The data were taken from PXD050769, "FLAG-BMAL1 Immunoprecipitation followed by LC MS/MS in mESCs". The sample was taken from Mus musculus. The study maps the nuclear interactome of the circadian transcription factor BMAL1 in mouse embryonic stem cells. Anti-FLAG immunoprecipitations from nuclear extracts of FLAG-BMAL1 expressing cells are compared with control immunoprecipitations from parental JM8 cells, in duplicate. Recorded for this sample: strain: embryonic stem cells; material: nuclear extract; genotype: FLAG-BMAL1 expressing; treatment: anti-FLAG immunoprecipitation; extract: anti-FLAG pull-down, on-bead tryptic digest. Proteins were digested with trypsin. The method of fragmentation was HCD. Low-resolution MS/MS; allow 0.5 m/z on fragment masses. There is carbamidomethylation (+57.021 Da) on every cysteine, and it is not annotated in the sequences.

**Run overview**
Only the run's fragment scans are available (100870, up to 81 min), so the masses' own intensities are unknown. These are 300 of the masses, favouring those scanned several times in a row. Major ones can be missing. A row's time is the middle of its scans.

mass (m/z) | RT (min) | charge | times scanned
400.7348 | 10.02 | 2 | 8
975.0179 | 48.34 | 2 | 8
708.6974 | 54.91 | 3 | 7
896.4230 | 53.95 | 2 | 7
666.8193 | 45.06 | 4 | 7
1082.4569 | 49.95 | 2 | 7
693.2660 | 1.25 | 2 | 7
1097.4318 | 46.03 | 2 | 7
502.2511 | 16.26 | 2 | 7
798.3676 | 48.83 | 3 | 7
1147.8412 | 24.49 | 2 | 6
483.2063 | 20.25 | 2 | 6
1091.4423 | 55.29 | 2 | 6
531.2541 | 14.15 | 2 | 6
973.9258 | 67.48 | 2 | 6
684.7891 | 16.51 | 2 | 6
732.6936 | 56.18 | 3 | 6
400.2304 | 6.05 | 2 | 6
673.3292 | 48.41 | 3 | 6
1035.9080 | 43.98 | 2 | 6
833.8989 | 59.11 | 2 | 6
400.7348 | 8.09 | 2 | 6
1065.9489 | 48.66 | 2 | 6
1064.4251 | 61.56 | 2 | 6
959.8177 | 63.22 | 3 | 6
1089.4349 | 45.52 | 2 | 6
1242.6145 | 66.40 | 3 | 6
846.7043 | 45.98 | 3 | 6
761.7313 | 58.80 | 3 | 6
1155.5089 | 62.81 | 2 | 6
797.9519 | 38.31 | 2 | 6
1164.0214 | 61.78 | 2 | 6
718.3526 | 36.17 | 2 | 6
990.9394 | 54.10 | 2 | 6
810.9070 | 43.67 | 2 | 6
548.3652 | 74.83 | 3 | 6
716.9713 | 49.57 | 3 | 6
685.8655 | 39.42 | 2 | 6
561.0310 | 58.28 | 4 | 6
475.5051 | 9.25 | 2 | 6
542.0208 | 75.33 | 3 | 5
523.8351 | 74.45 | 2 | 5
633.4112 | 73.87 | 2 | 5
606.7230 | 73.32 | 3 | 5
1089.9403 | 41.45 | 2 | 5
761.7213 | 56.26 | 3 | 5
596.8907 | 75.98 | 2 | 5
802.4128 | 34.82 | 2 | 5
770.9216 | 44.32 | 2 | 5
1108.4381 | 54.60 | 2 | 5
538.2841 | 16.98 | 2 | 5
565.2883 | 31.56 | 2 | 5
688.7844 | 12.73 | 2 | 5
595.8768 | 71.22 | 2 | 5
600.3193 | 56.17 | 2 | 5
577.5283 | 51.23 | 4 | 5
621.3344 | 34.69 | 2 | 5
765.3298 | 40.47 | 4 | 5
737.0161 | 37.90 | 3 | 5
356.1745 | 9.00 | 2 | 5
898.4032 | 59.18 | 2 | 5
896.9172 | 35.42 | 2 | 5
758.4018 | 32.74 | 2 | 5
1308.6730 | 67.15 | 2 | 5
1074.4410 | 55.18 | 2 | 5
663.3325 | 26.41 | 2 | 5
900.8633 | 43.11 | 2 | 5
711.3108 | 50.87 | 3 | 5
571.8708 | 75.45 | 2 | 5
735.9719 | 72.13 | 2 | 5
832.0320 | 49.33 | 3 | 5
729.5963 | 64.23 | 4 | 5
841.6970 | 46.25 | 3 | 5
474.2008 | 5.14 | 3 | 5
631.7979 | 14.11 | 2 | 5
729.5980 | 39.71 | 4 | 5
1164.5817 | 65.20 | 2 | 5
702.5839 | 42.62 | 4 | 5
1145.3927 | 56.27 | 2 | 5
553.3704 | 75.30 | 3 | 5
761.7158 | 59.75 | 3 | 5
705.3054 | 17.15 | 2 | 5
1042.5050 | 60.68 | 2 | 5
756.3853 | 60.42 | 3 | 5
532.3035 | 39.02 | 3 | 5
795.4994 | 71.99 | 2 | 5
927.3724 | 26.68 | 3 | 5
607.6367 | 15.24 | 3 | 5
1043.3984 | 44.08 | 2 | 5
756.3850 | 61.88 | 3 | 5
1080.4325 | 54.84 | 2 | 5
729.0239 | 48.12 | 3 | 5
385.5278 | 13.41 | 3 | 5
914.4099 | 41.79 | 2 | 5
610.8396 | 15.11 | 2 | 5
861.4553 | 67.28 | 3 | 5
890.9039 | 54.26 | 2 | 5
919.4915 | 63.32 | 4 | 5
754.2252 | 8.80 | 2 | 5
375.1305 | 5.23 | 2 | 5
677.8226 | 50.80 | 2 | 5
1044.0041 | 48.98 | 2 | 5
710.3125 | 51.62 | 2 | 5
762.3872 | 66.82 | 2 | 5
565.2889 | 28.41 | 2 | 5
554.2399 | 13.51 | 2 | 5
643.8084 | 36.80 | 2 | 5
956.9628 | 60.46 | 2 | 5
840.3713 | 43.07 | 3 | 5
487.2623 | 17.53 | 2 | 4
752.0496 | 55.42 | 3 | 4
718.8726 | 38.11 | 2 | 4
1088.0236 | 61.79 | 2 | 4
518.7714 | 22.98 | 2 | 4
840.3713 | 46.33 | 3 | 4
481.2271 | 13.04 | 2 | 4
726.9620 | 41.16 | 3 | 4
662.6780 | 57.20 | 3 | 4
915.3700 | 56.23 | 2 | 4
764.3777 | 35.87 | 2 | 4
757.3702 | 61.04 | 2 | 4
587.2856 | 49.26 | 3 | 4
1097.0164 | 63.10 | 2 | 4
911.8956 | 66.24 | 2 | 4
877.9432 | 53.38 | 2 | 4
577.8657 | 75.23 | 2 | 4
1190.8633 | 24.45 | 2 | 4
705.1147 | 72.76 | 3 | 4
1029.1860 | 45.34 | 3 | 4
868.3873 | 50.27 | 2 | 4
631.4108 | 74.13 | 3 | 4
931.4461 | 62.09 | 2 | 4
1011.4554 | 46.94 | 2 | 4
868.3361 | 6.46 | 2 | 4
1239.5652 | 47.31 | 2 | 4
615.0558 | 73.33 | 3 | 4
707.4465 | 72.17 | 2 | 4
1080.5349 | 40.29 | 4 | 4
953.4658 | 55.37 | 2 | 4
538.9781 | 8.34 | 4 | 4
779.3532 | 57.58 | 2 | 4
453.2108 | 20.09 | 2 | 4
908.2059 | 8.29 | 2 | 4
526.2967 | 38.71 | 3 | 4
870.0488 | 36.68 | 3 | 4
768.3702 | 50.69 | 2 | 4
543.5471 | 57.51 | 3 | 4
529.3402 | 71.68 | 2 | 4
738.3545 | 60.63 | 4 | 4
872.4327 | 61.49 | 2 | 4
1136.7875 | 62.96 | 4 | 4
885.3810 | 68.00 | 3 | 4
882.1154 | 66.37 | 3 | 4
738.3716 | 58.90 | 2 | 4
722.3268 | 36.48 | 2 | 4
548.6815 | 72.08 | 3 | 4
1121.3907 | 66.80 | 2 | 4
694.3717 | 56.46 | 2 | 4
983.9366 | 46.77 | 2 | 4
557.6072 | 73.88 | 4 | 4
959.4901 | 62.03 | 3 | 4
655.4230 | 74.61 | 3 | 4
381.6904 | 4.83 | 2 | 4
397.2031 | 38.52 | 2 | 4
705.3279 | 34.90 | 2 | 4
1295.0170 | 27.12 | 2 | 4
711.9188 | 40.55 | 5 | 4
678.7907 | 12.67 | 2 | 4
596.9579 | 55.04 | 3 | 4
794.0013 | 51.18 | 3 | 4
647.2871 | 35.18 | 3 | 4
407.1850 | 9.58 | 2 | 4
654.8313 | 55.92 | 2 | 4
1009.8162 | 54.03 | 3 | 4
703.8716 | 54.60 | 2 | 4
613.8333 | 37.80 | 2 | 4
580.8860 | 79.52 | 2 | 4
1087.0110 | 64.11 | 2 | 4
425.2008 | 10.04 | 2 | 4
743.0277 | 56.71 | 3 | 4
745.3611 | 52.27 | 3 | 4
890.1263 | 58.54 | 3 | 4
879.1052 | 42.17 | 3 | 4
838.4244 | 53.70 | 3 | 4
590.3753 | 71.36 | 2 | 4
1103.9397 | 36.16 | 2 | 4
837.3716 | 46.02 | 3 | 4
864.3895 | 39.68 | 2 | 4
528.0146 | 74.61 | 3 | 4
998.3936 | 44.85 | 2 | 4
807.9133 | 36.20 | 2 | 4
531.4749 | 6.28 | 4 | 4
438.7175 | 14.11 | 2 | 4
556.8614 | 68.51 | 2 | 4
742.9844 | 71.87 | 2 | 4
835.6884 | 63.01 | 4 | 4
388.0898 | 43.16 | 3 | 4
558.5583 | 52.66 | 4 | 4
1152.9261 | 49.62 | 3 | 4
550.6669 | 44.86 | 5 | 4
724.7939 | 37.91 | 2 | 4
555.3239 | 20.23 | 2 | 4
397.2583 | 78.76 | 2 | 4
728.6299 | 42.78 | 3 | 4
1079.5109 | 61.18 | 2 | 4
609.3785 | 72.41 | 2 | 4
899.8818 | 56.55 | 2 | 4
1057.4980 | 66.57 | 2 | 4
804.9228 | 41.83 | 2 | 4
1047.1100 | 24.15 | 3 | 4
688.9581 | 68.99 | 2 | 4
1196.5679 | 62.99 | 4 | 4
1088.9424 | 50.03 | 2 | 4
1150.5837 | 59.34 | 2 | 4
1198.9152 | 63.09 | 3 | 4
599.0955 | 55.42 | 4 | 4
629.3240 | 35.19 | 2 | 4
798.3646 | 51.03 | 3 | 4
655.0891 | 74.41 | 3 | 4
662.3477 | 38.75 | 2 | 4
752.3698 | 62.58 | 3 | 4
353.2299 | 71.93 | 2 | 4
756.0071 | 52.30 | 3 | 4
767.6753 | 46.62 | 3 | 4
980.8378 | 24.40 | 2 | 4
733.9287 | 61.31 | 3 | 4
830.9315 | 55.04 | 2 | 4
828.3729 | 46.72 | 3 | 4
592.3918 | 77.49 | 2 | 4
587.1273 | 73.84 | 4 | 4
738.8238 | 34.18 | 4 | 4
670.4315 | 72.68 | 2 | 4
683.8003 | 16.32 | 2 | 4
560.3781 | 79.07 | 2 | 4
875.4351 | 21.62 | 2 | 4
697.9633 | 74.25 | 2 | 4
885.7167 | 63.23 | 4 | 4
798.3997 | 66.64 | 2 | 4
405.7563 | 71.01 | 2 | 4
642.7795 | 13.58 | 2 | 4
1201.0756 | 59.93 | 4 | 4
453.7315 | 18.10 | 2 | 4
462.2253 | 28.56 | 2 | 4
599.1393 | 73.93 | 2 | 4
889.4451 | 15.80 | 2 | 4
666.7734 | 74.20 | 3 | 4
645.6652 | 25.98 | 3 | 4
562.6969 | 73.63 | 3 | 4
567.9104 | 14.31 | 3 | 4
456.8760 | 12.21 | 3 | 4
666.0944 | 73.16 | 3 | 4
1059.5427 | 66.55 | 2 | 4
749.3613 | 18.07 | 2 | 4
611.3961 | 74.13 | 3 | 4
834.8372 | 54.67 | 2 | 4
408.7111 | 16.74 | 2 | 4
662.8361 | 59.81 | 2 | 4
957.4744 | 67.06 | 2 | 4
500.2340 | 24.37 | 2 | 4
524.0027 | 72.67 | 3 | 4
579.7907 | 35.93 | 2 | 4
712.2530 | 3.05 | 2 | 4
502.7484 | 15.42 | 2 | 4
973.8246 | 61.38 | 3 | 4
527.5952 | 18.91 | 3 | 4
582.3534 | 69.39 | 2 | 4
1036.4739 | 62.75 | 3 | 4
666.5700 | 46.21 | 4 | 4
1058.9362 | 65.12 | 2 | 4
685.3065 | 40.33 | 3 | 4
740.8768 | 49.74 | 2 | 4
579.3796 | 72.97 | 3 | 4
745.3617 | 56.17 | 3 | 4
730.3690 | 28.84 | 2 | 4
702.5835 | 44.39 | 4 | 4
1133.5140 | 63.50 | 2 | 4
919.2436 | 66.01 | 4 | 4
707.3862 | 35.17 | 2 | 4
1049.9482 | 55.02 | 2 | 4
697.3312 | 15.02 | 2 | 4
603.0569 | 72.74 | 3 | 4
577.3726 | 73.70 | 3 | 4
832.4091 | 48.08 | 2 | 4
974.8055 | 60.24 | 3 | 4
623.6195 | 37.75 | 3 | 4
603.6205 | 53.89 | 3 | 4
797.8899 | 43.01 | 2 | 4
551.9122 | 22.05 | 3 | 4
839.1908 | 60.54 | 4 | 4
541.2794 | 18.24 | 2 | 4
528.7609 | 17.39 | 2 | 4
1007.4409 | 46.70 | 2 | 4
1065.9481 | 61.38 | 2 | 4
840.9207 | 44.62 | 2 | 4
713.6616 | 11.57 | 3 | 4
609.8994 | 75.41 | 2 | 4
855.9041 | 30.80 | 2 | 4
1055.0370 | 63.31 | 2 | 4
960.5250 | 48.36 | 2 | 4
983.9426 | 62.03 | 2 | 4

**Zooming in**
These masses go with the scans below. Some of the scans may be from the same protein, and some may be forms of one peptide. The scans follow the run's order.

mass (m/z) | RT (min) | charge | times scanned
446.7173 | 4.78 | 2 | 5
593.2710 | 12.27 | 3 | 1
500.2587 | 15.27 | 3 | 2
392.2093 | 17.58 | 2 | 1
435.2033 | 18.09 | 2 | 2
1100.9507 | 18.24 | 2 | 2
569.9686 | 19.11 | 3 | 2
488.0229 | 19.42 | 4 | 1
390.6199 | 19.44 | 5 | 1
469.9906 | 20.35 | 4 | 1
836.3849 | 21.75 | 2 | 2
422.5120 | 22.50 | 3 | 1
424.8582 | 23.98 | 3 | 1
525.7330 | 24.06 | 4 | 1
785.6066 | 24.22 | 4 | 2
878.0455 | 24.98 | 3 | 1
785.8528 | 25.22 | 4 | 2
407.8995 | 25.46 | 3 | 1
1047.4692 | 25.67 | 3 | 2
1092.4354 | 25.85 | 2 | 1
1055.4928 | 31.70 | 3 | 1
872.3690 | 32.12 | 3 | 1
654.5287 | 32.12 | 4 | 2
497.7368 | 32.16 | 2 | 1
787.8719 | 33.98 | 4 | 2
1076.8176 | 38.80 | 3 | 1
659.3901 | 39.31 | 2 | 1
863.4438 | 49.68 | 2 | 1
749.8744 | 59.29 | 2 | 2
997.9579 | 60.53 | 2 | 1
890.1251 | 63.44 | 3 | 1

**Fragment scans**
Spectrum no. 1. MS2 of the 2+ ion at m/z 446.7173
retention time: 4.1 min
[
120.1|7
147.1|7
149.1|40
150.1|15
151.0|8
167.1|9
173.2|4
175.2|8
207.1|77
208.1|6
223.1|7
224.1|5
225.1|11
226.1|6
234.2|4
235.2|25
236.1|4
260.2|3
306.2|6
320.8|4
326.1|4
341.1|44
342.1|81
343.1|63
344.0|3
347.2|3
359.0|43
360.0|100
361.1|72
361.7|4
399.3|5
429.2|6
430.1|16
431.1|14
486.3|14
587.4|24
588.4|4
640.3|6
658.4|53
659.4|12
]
Putative peptide: SFATSSHR
Confidence: 95%
Next best: none
From: Bcl-2-associated transcription factor 1 (Bclaf1, Q8K019)
Peak identities: a2 at 207.1, y6 at 658.4, b2 at 235.2, y5 at 587.4, y4 at 486.3, y6 iso1 at 659.4, y1 at 175.2, imm. F at 120.1, y6-H2O at 640.3, b3 at 306.2, y3 at 399.3, y5 iso1 at 588.4

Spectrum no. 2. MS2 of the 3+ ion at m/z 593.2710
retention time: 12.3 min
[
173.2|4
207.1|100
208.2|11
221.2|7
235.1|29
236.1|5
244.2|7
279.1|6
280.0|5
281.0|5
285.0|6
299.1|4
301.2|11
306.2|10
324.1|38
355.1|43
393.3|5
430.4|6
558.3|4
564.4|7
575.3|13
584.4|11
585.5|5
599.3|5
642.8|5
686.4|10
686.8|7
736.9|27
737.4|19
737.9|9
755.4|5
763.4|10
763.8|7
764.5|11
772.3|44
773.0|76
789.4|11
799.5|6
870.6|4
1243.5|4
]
Putative peptide: SFATSSHRN[Deamidated]TEEEGPK
Confidence: 95%
Next best: none
From: Bcl-2-associated transcription factor 1 (Bclaf1, Q8K019)
Peak identities: a2 at 207.1, y14^2 at 772.3, b2 at 235.1, y13^2 at 736.9, y3 at 301.2, y7 at 789.4, y14-H2O^2 at 763.4, b3 at 306.2, y12^2 at 686.4, y2 at 244.2, y4 at 430.4, y11^2 at 642.8, y10^2 at 599.3

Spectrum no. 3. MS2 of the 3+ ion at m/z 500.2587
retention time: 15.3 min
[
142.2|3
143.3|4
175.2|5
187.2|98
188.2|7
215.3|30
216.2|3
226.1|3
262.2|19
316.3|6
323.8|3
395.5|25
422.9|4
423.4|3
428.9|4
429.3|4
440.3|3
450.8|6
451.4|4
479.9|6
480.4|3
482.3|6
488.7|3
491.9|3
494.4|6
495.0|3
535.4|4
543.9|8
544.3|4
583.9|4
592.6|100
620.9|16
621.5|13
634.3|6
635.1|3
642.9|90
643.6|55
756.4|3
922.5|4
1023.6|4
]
Putative peptide: TITPQNAPREESR
Confidence: 99%
Next best: none
From: Bcl-2-associated transcription factor 1 (Bclaf1, Q8K019)
Peak identities: y10^2 at 592.6, a2 at 187.2, y11^2 at 642.9, b2 at 215.3, y10^3 or b4-H2O at 395.5, y2 at 262.2, y9^2 at 543.9, y8^2 at 479.9, b3 at 316.3, precursor-H2O^3 at 494.4, y1 at 175.2, y7^2 at 422.9, y6-NH3 at 756.4

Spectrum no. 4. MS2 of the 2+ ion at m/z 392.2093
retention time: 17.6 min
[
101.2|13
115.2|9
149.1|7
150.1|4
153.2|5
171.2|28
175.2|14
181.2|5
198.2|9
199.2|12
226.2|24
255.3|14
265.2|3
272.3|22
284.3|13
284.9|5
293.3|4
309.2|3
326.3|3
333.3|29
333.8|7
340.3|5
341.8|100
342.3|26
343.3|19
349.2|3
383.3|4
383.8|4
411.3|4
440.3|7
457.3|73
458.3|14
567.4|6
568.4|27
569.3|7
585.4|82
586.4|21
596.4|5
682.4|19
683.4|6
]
Putative peptide: TPQNAPR
Confidence: 99%
Next best: none
From: Bcl-2-associated transcription factor 1 (Bclaf1, Q8K019)
Peak identities: y6^2 at 341.8, y5 at 585.4, y4 at 457.3, a2 at 171.2, y5-NH3 at 568.4, y2 at 272.3, y5 iso1 at 586.4, y6 at 682.4, y3 at 343.3, y4 iso1 at 458.3, y1 at 175.2, y2-NH3 at 255.3, b2 at 199.2, y4-NH3 at 440.3, y5-NH3 iso1 at 569.3, y6 iso1 at 683.4, y5-H2O at 567.4, b2-H2O at 181.2, y5^2 at 293.3, precursor-H2O^2 at 383.3, b3-H2O at 309.2, y3-NH3 at 326.3

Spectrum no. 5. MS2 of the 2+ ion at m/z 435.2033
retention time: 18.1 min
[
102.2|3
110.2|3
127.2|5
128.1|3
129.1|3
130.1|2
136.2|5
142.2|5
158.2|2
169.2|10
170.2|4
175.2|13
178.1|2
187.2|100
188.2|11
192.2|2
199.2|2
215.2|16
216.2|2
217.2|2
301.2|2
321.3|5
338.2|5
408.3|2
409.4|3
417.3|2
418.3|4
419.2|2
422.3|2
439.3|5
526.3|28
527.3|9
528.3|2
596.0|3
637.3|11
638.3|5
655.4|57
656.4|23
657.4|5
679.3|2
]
Putative peptide: DVESTYR
Confidence: 99%
Next best: none
From: Dual specificity protein kinase CLK4 (Clk4, O35493)
Peak identities: a2 at 187.2, y5 at 655.4, y4 at 526.3, y5 iso1 at 656.4, b2 at 215.2, y1 at 175.2, y5-H2O at 637.3, y4 iso1 at 527.3, y3 at 439.3, y2 at 338.2, imm. Y at 136.2, y2-NH3 at 321.3

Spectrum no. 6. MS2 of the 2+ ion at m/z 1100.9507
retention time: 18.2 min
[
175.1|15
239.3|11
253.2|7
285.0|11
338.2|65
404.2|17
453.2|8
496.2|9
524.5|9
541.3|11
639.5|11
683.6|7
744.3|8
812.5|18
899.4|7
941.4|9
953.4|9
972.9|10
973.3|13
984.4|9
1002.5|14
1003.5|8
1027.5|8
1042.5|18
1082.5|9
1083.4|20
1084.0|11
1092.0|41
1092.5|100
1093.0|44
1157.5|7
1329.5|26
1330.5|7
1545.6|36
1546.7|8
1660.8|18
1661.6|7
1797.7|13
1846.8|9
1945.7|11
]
Putative peptide: QKFHDSEGDDTEETEDYR
Confidence: 99%
Next best: none
From: Bcl-2-associated transcription factor 1 (Bclaf1, Q8K019)
Peak identities: y2 at 338.2, precursor-H2O^2 at 1092.0, y13 at 1545.6, y11 at 1329.5, y8 at 1042.5, y6 at 812.5, y14 at 1660.8, b3 at 404.2, y1 at 175.1, y15 at 1797.7, y16^2 at 973.3, b4 at 541.3, b2-H2O at 239.3, y7 at 941.4, b16-NH3 at 1846.8, y3 at 453.2, y13 iso1 at 1546.7, b9-NH3 at 1027.5, y15^2 at 899.4, y9 at 1157.5, y11 iso1 at 1330.5, y14 iso1 at 1661.6

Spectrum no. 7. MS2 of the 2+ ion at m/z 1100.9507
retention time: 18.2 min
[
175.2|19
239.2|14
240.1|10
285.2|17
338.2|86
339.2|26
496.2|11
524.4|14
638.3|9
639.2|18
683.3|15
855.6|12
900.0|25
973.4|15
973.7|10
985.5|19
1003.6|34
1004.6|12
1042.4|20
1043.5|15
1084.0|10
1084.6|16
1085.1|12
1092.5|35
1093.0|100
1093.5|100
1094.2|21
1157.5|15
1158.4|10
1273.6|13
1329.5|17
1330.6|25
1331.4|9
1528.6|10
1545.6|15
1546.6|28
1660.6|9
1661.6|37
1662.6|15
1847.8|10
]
The same precursor as scan 6 and at about the same time. The peaks in common include scan 6's y1, y2, y8, y9, y11, y13 and y14.
Putative peptide: QKFHDSEGDDTEETEDYR
Confidence: 90%
Next best: none
From: Bcl-2-associated transcription factor 1 (Bclaf1, Q8K019)
Peak identities: y2 at 338.2, y8 at 1042.4, y1 at 175.2, b5-NH3 at 639.2, y11 at 1329.5, y8 iso1 at 1043.5, y13 at 1545.6, y5 at 683.3, y9 at 1157.5, b2-H2O at 239.2, b4-NH3 at 524.4, y9 iso1 at 1158.4, y13-NH3 at 1528.6, b5-H2O at 638.3, y14 at 1660.6

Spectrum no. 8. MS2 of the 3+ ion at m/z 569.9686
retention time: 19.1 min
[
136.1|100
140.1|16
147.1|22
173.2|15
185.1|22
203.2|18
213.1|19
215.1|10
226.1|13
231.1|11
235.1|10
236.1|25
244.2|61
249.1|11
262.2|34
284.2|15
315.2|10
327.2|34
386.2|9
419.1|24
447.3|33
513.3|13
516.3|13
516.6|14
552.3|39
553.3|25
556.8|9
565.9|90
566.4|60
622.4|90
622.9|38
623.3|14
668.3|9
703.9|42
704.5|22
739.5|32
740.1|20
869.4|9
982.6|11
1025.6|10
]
Putative peptide: ETAYIVERPSTAKDK
Confidence: 99%
Next best: none
From: Bcl-2-associated transcription factor 1 (Bclaf1, Q8K019)
Peak identities: imm. Y at 136.1, y11^2 at 622.4, y10^2 at 565.9, y12^2 at 703.9, y2 at 262.2, b4-H2O at 447.3, y13^2 at 739.5, y1 at 147.1, b2-H2O at 213.1, a2 at 203.2, b3-H2O at 284.2, y9^2 at 516.6, b2 at 231.1, y10-H2O^2 at 556.8

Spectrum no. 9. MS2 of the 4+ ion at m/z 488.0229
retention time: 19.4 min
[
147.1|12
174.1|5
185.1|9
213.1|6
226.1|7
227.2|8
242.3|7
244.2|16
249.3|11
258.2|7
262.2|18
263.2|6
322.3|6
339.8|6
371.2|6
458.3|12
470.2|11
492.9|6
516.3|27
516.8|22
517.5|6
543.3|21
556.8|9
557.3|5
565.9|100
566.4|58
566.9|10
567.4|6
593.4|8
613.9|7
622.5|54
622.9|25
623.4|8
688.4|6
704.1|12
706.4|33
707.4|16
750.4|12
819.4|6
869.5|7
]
Against scan 8, the neutral mass is about 241.18 Da heavier. Recurring here: that scan's y1, y2, y9^2, y10^2, y11^2 and y12^2.
Putative peptide: LKETAYIVERPSTAKDK
Confidence: 99%
Next best: none
From: Bcl-2-associated transcription factor 1 (Bclaf1, Q8K019)
Peak identities: y10^2 at 565.9, y11^2 at 622.5, b6 at 706.4, y9^2 at 516.3, b5 at 543.3, y2 at 262.2, b6 iso1 at 707.4, y2-H2O at 244.2, y1 at 147.1, y12^2 at 704.1, y10-H2O^2 at 556.8, b10-H2O^2 at 593.4, b2 at 242.3, b7 at 819.4, b3 at 371.2, b6-H2O at 688.4

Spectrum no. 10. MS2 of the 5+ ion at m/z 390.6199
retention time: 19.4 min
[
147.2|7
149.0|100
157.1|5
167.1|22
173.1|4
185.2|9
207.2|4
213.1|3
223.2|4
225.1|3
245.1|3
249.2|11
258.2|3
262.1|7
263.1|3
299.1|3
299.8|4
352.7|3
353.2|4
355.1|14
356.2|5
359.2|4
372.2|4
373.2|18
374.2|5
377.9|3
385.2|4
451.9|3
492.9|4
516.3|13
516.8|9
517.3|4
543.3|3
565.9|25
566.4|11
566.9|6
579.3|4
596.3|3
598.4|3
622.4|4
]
The same neutral mass as scan 9, at another charge and at about the same time. Recurring here: scan 9's b5, y1, y2, y9^2, y10^2 and y11^2.
Putative peptide: LKETAYIVERPSTAKDK
Confidence: 99%
Next best: none
From: Bcl-2-associated transcription factor 1 (Bclaf1, Q8K019)
Peak identities: y10^2 at 565.9, y3-NH3 at 373.2, y9^2 at 516.3, y1 at 147.2, y2 at 262.1, y3-NH3 iso1 at 374.2, y11^2 at 622.4, b3-H2O at 353.2, b5 at 543.3

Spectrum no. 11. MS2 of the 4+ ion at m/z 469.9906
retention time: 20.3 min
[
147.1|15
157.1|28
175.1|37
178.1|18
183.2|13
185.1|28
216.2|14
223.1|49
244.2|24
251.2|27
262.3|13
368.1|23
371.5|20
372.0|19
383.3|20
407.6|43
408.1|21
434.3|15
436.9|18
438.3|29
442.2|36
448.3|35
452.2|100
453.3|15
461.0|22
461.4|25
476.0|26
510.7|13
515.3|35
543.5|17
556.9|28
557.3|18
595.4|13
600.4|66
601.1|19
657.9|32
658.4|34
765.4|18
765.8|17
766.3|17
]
Putative peptide: YSPSQN[Deamidated]SPIHHIPSRR
Confidence: 90%
Next best: none
From: Bcl-2-associated transcription factor 1 (Bclaf1, Q8K019)
Peak identities: y10^2 at 600.4, a2 at 223.1, y1 at 175.1, y4 at 515.3, y11^2 at 657.9, y1-H2O at 157.1, b10^2 or y9^2 at 556.9, b2 at 251.2, y6^2 or b7^2 at 383.3

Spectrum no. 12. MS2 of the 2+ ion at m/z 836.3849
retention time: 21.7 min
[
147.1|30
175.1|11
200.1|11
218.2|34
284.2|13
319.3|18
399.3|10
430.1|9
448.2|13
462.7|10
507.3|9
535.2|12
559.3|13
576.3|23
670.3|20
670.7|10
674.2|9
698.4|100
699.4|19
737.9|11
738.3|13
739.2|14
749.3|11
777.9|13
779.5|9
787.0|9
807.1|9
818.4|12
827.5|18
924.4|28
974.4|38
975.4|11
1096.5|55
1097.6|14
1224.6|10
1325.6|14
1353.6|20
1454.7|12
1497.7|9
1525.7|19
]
Putative peptide: GRSSFYPEGDQETAK
Confidence: 99%
Next best: none
From: Bcl-2-associated transcription factor 1 (Bclaf1, Q8K019)
Peak identities: b6 at 698.4, b10 at 1096.5, y9 at 974.4, y2 at 218.2, y1 at 147.1, b8 at 924.4, y5 at 576.3, a6 at 670.3, b12 at 1353.6, b14 at 1525.7, b6 iso1 at 699.4, y3 at 319.3, precursor-H2O^2 at 827.5, a12 at 1325.6, b10 iso1 at 1097.6, y4 at 448.2, b3-NH3 at 284.2, y5-NH3 at 559.3, b5 at 535.2, b13 at 1454.7, y9 iso1 at 975.4, y2-H2O at 200.1, b11 at 1224.6, a5 at 507.3, y6-NH3 at 674.2, a14 at 1497.7

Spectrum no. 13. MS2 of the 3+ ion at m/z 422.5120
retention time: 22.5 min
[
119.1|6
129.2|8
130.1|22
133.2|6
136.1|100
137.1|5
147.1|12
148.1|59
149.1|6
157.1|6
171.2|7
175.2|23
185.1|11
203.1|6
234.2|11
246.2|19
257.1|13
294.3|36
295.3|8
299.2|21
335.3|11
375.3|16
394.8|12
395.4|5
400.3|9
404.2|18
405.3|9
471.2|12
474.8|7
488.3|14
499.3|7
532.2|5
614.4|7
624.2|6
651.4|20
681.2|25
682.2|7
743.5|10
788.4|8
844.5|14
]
Putative peptide: DSDCHYLEAR
Confidence: 99%
Next best: none
From: Dual specificity protein kinase CLK4 (Clk4, O35493)
Peak identities: imm. Y at 136.1, y1 at 175.2, b5-H2O^2 at 299.2, y5 at 651.4, y2 at 246.2, y3 at 375.3, y4 at 488.3, y6^2 at 394.8, y4-NH3 at 471.2, b2-H2O at 185.1, y6 at 788.4, y7^2 at 474.8, y1-H2O at 157.1, b2 at 203.1, y8^2 at 532.2

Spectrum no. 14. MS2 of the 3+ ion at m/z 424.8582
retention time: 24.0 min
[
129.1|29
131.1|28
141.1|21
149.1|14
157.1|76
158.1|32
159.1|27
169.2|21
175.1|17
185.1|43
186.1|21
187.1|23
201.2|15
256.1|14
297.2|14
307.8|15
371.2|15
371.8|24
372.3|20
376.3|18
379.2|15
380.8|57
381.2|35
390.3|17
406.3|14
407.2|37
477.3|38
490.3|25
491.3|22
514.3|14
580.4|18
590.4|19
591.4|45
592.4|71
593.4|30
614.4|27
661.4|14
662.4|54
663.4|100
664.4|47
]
Putative peptide: LDWDEHSSAGR
Confidence: 99%
Next best: none
From: Dual specificity protein kinase CLK4 (Clk4, O35493) (or a close relative)
Peak identities: y1-H2O at 157.1, y5 at 477.3, y6 at 614.4, y7^2 at 372.3, y10^2 at 580.4, y1 at 175.1, y4 at 390.3, a2 at 201.2, y6^2 at 307.8

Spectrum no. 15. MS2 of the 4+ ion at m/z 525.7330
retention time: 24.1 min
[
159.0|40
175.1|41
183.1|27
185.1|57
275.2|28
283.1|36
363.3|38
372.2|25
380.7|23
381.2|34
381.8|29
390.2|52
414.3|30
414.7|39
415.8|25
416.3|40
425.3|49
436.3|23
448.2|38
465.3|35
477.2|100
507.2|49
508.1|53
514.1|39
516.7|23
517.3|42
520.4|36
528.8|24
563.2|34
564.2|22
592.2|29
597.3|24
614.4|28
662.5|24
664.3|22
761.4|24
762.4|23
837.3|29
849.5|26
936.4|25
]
Putative peptide: YFHHNQLDWDEHSSAGR at M+1
Confidence: 90%
Next best: YFHHN[Deamidated]QLDWDEHSSAGR, probability 10%
A deamidated peptide is hard to tell from a heavier isotope of the unmodified one.
From: Dual specificity protein kinase CLK4 (Clk4, O35493)
Peak identities for the leading candidate: y5 at 477.2, y4 at 390.2, y1 at 175.1, imm. W at 159.0, b3 at 448.2, a2 at 283.1, b6^2 at 414.3, y6 at 614.4, y7^2 or y4-H2O at 372.2, y6-NH3 or y15^3 at 597.3

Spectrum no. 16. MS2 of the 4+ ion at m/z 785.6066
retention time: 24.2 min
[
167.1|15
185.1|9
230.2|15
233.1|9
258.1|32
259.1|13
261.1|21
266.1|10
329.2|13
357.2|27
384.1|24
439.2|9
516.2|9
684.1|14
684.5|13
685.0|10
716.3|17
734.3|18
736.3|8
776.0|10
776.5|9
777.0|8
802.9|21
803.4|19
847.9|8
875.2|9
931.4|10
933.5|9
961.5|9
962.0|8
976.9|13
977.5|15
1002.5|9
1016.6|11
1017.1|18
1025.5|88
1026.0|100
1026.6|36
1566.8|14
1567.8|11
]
Putative peptide: MEEESGAPCVPSGNGAPGPKGEERPTQNEK
Confidence: 90%
Next best: none
From: Heterogeneous nuclear ribonucleoprotein M (Hnrnpm, Q9D0E1)
Peak identities: y20^2 at 1025.5, y2-H2O at 258.1, y23^3 or b24-H2O^3 at 802.9, b2 at 261.1, b7 at 734.3, y6 or b7-H2O at 716.3, y14 at 1566.8, y20^3 at 684.1, b20^2 or y19^2 at 976.9, y20-H2O^2 at 1016.6, y14 iso1 at 1567.8, a2 at 233.1, y18^2 at 933.5, y16^2 at 847.9

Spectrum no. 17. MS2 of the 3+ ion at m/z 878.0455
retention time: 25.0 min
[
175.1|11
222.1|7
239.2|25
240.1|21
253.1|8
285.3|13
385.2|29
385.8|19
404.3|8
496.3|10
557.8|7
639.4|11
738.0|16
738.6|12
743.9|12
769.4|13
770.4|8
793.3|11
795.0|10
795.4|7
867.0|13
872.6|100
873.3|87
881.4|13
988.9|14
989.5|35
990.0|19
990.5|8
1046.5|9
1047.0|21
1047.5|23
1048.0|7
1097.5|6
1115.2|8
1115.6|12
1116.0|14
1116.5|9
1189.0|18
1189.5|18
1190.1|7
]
Compared with scan 6, the neutral mass is about 431.23 Da heavier. The peaks in common include that scan's b3 and y1. Moved by the same mass, divided by the ion's charge: that scan's y2 to 769.4 (y5 here), y15^2 to 1115.2 (y18^2 here).
Putative peptide: QKFHDSEGDDTEETEDYRQFR
Confidence: 90%
Next best: none
From: Bcl-2-associated transcription factor 1 (Bclaf1, Q8K019)
Peak identities: y5^2 at 385.2, b2-H2O at 239.2, y16^2 at 988.9, y5 at 769.4, y18^3 at 743.9, b5-NH3 at 639.4, y1 at 175.1, y12^2 at 795.0, y17^2 at 1046.5, b3 at 404.3, y18^2 at 1115.2, y5 iso1 at 770.4, y8^2 at 557.8, y8-NH3 at 1097.5

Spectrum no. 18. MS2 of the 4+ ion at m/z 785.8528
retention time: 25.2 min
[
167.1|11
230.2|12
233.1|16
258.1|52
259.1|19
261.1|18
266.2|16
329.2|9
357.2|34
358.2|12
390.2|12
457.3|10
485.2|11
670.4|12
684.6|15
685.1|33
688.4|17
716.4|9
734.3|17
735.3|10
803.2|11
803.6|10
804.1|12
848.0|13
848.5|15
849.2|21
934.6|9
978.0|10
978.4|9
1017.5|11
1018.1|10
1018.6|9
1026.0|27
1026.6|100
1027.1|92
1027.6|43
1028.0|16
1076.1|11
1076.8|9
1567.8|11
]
Relative to scan 16, the neutral mass is about 0.98 Da heavier. Recurring here: scan 16's b2, b7, y16^2 and y20^3.
Putative peptide: MEEESGAPCVPSGN[Deamidated]GAPGPKGEERPTQNEK
Confidence: 75%
Next best: MEEESGAPCVPSGNGAPGPKGEERPTQN[Deamidated]EK, probability 10%
The peaks do not settle the modification site.
From: Heterogeneous nuclear ribonucleoprotein M (Hnrnpm, Q9D0E1)
Peak identities for the leading candidate: y2-H2O at 258.1, y20^2 at 1026.0, b2 at 261.1, b7 at 734.3, a2 at 233.1, y20^3 at 684.6, y16^2 at 848.0, y3 or b3 at 390.2, b7 iso1 at 735.3, y6 at 716.4

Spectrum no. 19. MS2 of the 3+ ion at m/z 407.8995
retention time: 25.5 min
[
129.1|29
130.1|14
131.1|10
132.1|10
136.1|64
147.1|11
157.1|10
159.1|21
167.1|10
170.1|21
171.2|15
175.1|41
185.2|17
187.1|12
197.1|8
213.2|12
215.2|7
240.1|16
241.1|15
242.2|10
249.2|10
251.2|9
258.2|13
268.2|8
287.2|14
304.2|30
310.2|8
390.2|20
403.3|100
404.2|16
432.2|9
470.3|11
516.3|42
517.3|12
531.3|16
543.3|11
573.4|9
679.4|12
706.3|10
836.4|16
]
Putative peptide: LKETAYIVER
Confidence: 99%
Next best: none
From: Bcl-2-associated transcription factor 1 (Bclaf1, Q8K019)
Peak identities: y3 at 403.3, imm. Y at 136.1, y4 at 516.3, y1 at 175.1, y2 at 304.2, y3 iso1 at 404.2, y5 at 679.4, y4 iso1 at 517.3, b5 at 543.3, y1-H2O at 157.1, b6 at 706.3

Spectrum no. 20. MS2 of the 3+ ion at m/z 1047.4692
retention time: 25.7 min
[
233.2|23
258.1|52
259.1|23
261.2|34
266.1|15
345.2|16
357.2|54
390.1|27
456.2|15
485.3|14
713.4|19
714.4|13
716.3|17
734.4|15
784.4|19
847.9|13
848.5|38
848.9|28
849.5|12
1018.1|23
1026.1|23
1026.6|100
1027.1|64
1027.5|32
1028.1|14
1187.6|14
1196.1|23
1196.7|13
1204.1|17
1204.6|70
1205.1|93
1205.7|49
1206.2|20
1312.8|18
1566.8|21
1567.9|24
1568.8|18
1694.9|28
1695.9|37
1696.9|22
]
Against scan 16, this peptide measures about 0.99 Da heavier. The peaks in common include scan 16's b2, b7, y14 and y16^2.
Putative peptide: MEEESGAPCVPSGN[Deamidated]GAPGPKGEERPTQNEK
Confidence: 50%
Next best: MEEESGAPCVPSGNGAPGPKGEERPTQN[Deamidated]EK, probability 15%
The peaks do not settle the modification site.
From: Heterogeneous nuclear ribonucleoprotein M (Hnrnpm, Q9D0E1), if the peptide is right
Peak identities for the leading candidate: b2 at 261.2, y16 at 1694.9, b3 or y3 at 390.1, y14 iso1 at 1567.9, y20^2 at 1026.1, a2 at 233.2, y14 at 1566.8, y23^2 or b24-H2O^2 at 1204.1, y6 or b7-H2O at 716.3, b7 at 734.4, y10 at 1187.6, y16^2 at 847.9

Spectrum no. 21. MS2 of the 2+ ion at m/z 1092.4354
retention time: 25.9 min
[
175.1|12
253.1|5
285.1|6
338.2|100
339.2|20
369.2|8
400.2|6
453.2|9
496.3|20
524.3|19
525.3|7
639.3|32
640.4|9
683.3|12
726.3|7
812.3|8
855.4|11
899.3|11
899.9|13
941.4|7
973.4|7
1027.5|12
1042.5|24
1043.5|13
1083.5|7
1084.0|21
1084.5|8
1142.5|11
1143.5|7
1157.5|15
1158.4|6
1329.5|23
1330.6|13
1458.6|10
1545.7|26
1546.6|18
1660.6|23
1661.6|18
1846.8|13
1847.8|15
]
Relative to scan 6, the neutral mass is about 17.03 Da lighter. Recurring here: scan 6's y6, y7, y8, y9, y11, y13, y14 and y15^2. Shifted by that mass: scan 6's b4 to 524.3.
Putative peptide: [Gln->pyro-Glu]-QKFHDSEGDDTEETEDYR
Confidence: 99%
Next best: none
From: Bcl-2-associated transcription factor 1 (Bclaf1, Q8K019)
Peak identities: y2 at 338.2, b5 at 639.3, y13 at 1545.7, y8 at 1042.5, y11 at 1329.5, y14 at 1660.6, a4 at 496.3, b4 at 524.3, y13 iso1 at 1546.6, y14 iso1 at 1661.6, y9 at 1157.5, b16 iso1 at 1847.8, y11 iso1 at 1330.6, y8 iso1 at 1043.5, b16 at 1846.8, y1 at 175.1, y5 at 683.3, b9 at 1027.5, b7 at 855.4, y15^2 at 899.3, b10 at 1142.5, y12 at 1458.6, b5 iso1 at 640.4, y3 at 453.2, y6 at 812.3, b3-H2O at 369.2, b10 iso1 at 1143.5, precursor-H2O^2 at 1083.5, b4 iso1 at 525.3, b6 at 726.3, y7 at 941.4, y9 iso1 at 1158.4

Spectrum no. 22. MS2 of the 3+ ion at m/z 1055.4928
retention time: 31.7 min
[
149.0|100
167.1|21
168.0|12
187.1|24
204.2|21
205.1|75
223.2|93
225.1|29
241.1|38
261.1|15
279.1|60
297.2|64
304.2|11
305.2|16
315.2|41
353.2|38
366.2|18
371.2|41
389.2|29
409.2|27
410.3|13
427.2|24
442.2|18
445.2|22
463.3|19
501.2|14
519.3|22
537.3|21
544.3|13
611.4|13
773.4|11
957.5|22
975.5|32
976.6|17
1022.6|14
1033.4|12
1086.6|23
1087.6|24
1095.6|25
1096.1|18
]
Putative peptide: SPHSPSPIATPPSQSSSCSDAPM[Oxidation]LSTVHSAK
Confidence: 60%
Next best: none
From: Bcl-2-associated transcription factor 1 (Bclaf1, Q8K019), if the peptide is right
Peak identities: b4^2 at 205.1, b6^2 at 297.2, b10 at 975.5, b4 at 409.2, y21^2 at 1095.6, y10 at 1086.6, b10-H2O at 957.5, b2-H2O at 167.1, y4 at 442.2, b10 iso1 at 976.6, y3 at 305.2, b3-H2O at 304.2

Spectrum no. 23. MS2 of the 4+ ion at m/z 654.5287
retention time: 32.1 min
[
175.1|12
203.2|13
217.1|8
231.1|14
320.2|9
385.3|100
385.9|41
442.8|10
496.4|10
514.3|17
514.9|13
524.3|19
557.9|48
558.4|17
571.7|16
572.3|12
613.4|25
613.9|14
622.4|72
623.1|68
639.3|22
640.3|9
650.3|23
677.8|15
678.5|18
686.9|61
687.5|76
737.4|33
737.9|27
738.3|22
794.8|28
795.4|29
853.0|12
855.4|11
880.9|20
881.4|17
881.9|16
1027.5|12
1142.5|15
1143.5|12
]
Relative to scan 17, this peptide measures about 17.03 Da lighter. The peaks in common include that scan's y1, y5^2, y8^2 and y12^2.
Putative peptide: [Gln->pyro-Glu]-QKFHDSEGDDTEETEDYRQFR
Confidence: 99%
Next best: none
From: Bcl-2-associated transcription factor 1 (Bclaf1, Q8K019)
Peak identities: y5^2 at 385.3, y10^2 or b12^2 at 686.9, y8^2 at 557.9, y11^2 at 737.4, y12^2 at 794.8, precursor-H2O^4 at 650.3, b5 at 639.3, y14^2 at 880.9, b4 at 524.3, b9^2 at 514.3, b10^2 at 571.7, b12-H2O^2 or y10-H2O^2 at 677.8, b10 at 1142.5, b10 iso1 at 1143.5, b9 at 1027.5, y1 at 175.1, b7 at 855.4, y6^2 at 442.8, a4 at 496.4, b5 iso1 at 640.3, b5^2 at 320.2

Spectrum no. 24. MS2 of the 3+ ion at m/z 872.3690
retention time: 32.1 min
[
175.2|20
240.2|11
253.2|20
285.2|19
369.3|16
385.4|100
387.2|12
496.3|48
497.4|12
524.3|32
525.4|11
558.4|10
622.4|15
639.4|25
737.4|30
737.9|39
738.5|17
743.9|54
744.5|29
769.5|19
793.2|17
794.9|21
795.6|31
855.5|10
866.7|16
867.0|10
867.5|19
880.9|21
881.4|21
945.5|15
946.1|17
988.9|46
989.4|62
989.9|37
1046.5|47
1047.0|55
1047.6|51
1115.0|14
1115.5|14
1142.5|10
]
The same neutral mass as scan 23, in a different charge state and at about the same time. Shared peaks include scan 23's b5, b7, b10, y1, y5^2, y11^2, y12^2 and y14^2.
Putative peptide: [Gln->pyro-Glu]-QKFHDSEGDDTEETEDYRQFR
Confidence: 99%
Next best: none
From: Bcl-2-associated transcription factor 1 (Bclaf1, Q8K019)
Peak identities: y5^2 at 385.4, y18^3 at 743.9, y17^2 at 1046.5, y16^2 at 988.9, b4 at 524.3, y11^2 at 737.4, b5 at 639.4, y14^2 at 880.9, y12^2 at 794.9, y1 at 175.2, y6-NH3 at 867.5, y5 at 769.5, b3-H2O at 369.3, y15^2 at 945.5, y18^2 at 1115.0, b3 at 387.2, b4 iso1 at 525.4, b2 at 240.2, b10 at 1142.5, b7 at 855.5

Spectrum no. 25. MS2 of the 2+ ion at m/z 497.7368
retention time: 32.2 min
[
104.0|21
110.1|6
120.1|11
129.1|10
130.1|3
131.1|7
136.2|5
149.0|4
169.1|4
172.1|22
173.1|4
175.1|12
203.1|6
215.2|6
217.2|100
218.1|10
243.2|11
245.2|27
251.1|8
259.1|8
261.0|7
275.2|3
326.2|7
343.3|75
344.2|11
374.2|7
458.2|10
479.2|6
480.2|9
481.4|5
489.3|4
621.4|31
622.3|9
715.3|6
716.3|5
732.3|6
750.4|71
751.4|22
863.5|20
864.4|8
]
Putative peptide: MLEYDPAR
Confidence: 99%
Next best: none
From: Dual specificity protein kinase CLK4 (Clk4, O35493)
Peak identities: a2 at 217.2, y3 at 343.3, y6 at 750.4, y5 at 621.4, b2 at 245.2, y6 iso1 at 751.4, y7 at 863.5, y1 at 175.1, y4 at 458.2, y5 iso1 at 622.3, y7 iso1 at 864.4, y3-NH3 at 326.2, b3 at 374.2, imm. Y at 136.2

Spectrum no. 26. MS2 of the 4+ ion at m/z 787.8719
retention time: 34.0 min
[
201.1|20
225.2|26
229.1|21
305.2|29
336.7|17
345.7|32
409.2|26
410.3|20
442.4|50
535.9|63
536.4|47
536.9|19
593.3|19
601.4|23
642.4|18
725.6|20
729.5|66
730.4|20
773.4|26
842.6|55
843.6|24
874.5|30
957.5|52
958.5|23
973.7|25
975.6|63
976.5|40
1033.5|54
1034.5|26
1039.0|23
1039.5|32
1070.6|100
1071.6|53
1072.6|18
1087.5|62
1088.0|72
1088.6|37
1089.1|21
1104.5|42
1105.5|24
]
Putative peptide: SPHSPSPIATPPSQSSSCSDAPMLSTVHSAK
Confidence: 90%
Next best: none
From: Bcl-2-associated transcription factor 1 (Bclaf1, Q8K019)
Peak identities: y10 at 1070.6, y7 at 729.5, b10 at 975.6, y10^2 at 535.9, y21^2 at 1087.5, y8 at 842.6, y10 iso1 at 1071.6, b10-H2O at 957.5, y4 at 442.4, b10 iso1 at 976.5, b7^2 at 345.7, b9 at 874.5, y3 at 305.2, b4 at 409.2, y9 at 973.7, y8 iso1 at 843.6, y20^2 at 1039.0, b10-H2O iso1 at 958.5, y7 iso1 at 730.4, y2-NH3 at 201.1, y21^3 at 725.6, b6 at 593.3, y6 at 642.4

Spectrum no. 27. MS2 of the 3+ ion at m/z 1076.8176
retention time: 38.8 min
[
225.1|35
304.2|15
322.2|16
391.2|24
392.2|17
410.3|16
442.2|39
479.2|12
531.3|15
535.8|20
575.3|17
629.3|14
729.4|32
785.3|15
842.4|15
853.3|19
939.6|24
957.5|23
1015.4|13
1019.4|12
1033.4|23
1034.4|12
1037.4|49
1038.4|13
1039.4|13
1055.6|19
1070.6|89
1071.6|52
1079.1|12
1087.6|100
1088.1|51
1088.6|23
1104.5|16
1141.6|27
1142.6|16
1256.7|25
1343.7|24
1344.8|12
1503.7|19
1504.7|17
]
Putative peptide: SPHS[Phospho]PSPIATPPSQSSSCSDAPMLSTVHSAK
Confidence: 50%
Next best: SPHSPS[Phospho]PIATPPSQSSSCSDAPMLSTVHSAK, probability 45%
The peaks do not settle the modification site.
From: Bcl-2-associated transcription factor 1 (Bclaf1, Q8K019)
Peak identities for the leading candidate: y21^2 at 1087.6, y10 at 1070.6, y10 iso1 at 1071.6, b10-H2O at 1037.4, y4 at 442.2, y7 at 729.4, y11 at 1141.6, y12 at 1256.7, y13 at 1343.7, b4-H3PO4 at 391.2, b10-H3PO4 at 957.5, y10^2 at 535.8, b10 at 1055.6, y14 at 1503.7, b6-H3PO4 at 575.3, y14 iso1 at 1504.7, b3 at 322.2, y11 iso1 at 1142.6, b3-H2O at 304.2, y8 at 842.4, y15^3 at 531.3, b10-H2O iso1 at 1038.4, b10-H3PO4^2 at 479.2

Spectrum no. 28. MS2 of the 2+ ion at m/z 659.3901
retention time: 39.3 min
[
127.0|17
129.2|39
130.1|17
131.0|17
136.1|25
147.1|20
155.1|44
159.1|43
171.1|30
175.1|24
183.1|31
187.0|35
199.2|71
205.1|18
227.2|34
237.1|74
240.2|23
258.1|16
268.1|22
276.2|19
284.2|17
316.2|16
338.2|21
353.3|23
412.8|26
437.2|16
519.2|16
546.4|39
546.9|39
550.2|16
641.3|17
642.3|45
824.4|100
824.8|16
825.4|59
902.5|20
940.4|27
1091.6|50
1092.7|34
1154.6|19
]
Putative peptide: ILGPIPAHMIQK
Confidence: 90%
Next best: none
From: Dual specificity protein kinase CLK4 (Clk4, O35493)
Peak identities: y7 at 824.4, a2 at 199.2, y10 at 1091.6, y10^2 at 546.4, y1-H2O at 129.2, b2 at 227.2, y10 iso1 at 1092.7, y7^2 at 412.8, a4 at 353.3, y1 at 147.1, a9 at 902.5, b11-NH3 at 1154.6, b3 at 284.2, y2-NH3 at 258.1, y4 at 519.2

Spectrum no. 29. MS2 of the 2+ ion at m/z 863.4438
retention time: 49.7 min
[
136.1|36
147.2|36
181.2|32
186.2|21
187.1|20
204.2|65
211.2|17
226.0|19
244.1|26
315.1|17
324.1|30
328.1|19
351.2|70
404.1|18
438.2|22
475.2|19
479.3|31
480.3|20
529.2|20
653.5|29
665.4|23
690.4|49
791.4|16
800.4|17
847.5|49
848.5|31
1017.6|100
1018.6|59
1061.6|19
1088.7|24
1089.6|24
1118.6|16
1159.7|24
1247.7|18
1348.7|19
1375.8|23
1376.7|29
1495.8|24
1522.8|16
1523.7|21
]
Putative peptide: ARYEIVDTLGEGAFGK
Confidence: 99%
Next best: none
From: Dual specificity protein kinase CLK4 (Clk4, O35493) (or a close relative)
Peak identities: y3 at 351.2, y2 at 204.2, b7 at 847.5, y1 at 147.2, imm. Y at 136.1, b7 iso1 at 848.5, y5 at 479.3, y7 at 665.4, b13 at 1375.8, y2-H2O at 186.2, b9 at 1061.6, b11 at 1247.7, b2-NH3 at 211.2, b14 at 1522.8, b10 at 1118.6

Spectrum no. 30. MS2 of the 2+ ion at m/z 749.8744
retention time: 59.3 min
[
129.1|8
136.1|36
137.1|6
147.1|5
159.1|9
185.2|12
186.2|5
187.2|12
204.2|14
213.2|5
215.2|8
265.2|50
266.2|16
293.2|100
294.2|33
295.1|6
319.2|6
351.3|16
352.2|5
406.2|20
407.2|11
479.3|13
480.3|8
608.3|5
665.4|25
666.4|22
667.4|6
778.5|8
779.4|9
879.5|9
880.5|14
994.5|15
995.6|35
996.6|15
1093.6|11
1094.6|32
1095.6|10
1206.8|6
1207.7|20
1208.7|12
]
Compared with scan 29, this peptide measures about 227.14 Da lighter. Recurring here: scan 29's y1, y2, y3, y5 and y7.
Putative peptide: YEIVDTLGEGAFGK
Confidence: 99%
Next best: none
From: Dual specificity protein kinase CLK4 (Clk4, O35493) (or a close relative)
Peak identities: b2 at 293.2, a2 at 265.2, y7 at 665.4, b3 at 406.2, y3 at 351.3, y10 at 994.5, y2 at 204.2, y5 at 479.3, y2-NH3 at 187.2, y11 at 1093.6, y9 at 879.5, y8 at 778.5, y1-H2O at 129.1, y12 at 1206.8, y1 at 147.1, y6 at 608.3, y3 iso1 at 352.2

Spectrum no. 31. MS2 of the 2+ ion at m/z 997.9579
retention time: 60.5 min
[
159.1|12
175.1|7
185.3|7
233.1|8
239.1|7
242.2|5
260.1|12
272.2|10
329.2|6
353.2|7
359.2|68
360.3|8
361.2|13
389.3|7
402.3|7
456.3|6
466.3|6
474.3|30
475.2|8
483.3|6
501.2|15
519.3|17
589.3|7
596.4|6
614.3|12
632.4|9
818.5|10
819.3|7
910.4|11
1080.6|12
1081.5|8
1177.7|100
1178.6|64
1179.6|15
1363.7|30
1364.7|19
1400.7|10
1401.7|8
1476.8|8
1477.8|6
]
Putative peptide: SATSGDIWPGLSAYDN[Deamidated]SPR
Confidence: 98%
Next best: none
From: Bcl-2-associated transcription factor 1 (Bclaf1, Q8K019)
Peak identities: y11 at 1177.7, y3 at 359.2, y11 iso1 at 1178.6, y4 at 474.3, y12 at 1363.7, y12 iso1 at 1364.7, b6 at 519.3, b6-H2O at 501.2, b3 at 260.1, b7-H2O at 614.3, y10 at 1080.6, y8 at 910.4, y2 at 272.2, b8 at 818.5, b7 at 632.4, y4 iso1 at 475.2, y3 iso1 at 360.3, y10 iso1 at 1081.5, y13 at 1476.8, y5 at 589.3, y1 at 175.1, b4-H2O at 329.2, y13 iso1 at 1477.8, y4-H2O at 456.3, b3-H2O at 242.2

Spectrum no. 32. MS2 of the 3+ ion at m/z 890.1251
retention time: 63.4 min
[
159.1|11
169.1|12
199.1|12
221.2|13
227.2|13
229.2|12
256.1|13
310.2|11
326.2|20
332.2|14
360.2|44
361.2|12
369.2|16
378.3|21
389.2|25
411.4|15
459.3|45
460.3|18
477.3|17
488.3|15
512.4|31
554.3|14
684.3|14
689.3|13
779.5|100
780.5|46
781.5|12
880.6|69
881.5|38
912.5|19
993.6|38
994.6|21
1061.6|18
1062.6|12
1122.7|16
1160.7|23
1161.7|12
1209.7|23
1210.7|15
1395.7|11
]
Putative peptide: no confident match

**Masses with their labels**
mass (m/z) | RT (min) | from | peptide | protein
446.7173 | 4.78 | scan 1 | SFATSSHR | Bclaf1
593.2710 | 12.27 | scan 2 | SFATSSHRN[Deamidated]TEEEGPK | Bclaf1
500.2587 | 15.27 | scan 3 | TITPQNAPREESR | Bclaf1
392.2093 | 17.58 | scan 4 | TPQNAPR | Bclaf1
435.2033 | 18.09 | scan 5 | DVESTYR | Clk4
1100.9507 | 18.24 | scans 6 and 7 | QKFHDSEGDDTEETEDYR | Bclaf1
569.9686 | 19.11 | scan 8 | ETAYIVERPSTAKDK | Bclaf1
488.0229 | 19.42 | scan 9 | LKETAYIVERPSTAKDK | Bclaf1
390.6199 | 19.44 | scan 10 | LKETAYIVERPSTAKDK | Bclaf1
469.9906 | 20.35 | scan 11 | YSPSQN[Deamidated]SPIHHIPSRR | Bclaf1
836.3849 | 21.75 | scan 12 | GRSSFYPEGDQETAK | Bclaf1
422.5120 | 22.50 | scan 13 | DSDCHYLEAR | Clk4
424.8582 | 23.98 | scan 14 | LDWDEHSSAGR | Clk4 (or a close relative)
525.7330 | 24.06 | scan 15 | YFHHNQLDWDEHSSAGR at M+1 | Clk4
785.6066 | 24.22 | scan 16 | MEEESGAPCVPSGNGAPGPKGEERPTQNEK | Hnrnpm
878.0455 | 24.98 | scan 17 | QKFHDSEGDDTEETEDYRQFR | Bclaf1
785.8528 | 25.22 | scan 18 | MEEESGAPCVPSGN[Deamidated]GAPGPKGEERPTQNEK (site uncertain) | Hnrnpm
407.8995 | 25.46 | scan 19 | LKETAYIVER | Bclaf1
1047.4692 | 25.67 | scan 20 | MEEESGAPCVPSGN[Deamidated]GAPGPKGEERPTQNEK (uncertain) | Hnrnpm, if the peptide is right
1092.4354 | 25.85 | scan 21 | [Gln->pyro-Glu]-QKFHDSEGDDTEETEDYR | Bclaf1
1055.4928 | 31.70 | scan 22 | SPHSPSPIATPPSQSSSCSDAPM[Oxidation]LSTVHSAK (uncertain) | Bclaf1, if the peptide is right
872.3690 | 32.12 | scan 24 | [Gln->pyro-Glu]-QKFHDSEGDDTEETEDYRQFR | Bclaf1
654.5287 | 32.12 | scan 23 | [Gln->pyro-Glu]-QKFHDSEGDDTEETEDYRQFR | Bclaf1
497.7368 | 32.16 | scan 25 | MLEYDPAR | Clk4
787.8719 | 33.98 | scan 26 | SPHSPSPIATPPSQSSSCSDAPMLSTVHSAK | Bclaf1
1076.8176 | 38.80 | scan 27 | SPHS[Phospho]PSPIATPPSQSSSCSDAPMLSTVHSAK (site uncertain) | Bclaf1
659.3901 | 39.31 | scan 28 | ILGPIPAHMIQK | Clk4
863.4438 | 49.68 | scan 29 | ARYEIVDTLGEGAFGK | Clk4 (or a close relative)
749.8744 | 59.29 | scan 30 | YEIVDTLGEGAFGK | Clk4 (or a close relative)
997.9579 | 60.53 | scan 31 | SATSGDIWPGLSAYDN[Deamidated]SPR | Bclaf1
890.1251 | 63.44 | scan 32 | not assigned | -

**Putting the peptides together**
- Scans 1, 2, 3, 4, 6, 7, 8, 9, 10, 11, 12, 17, 19, 21, 23, 24, 26, 27 and 31: 13 peptides of Bcl-2-associated transcription factor 1 (Bclaf1, Q8K019). These scans cover residues 205-254, 283-298, 303-330, 390-410, 420-435 and 459-475 of its 919 residues. Scan 22 may belong here too.
- Scans 5, 13, 14, 15, 25, 28, 29 and 30: 8 peptides of Dual specificity protein kinase CLK4 (Clk4, O35493). These scans cover residues 51-60, 92-98, 157-172, 392-403, 409-425 and 455-462 of its 481 residues. 3 of the peptides could also come from a close relative.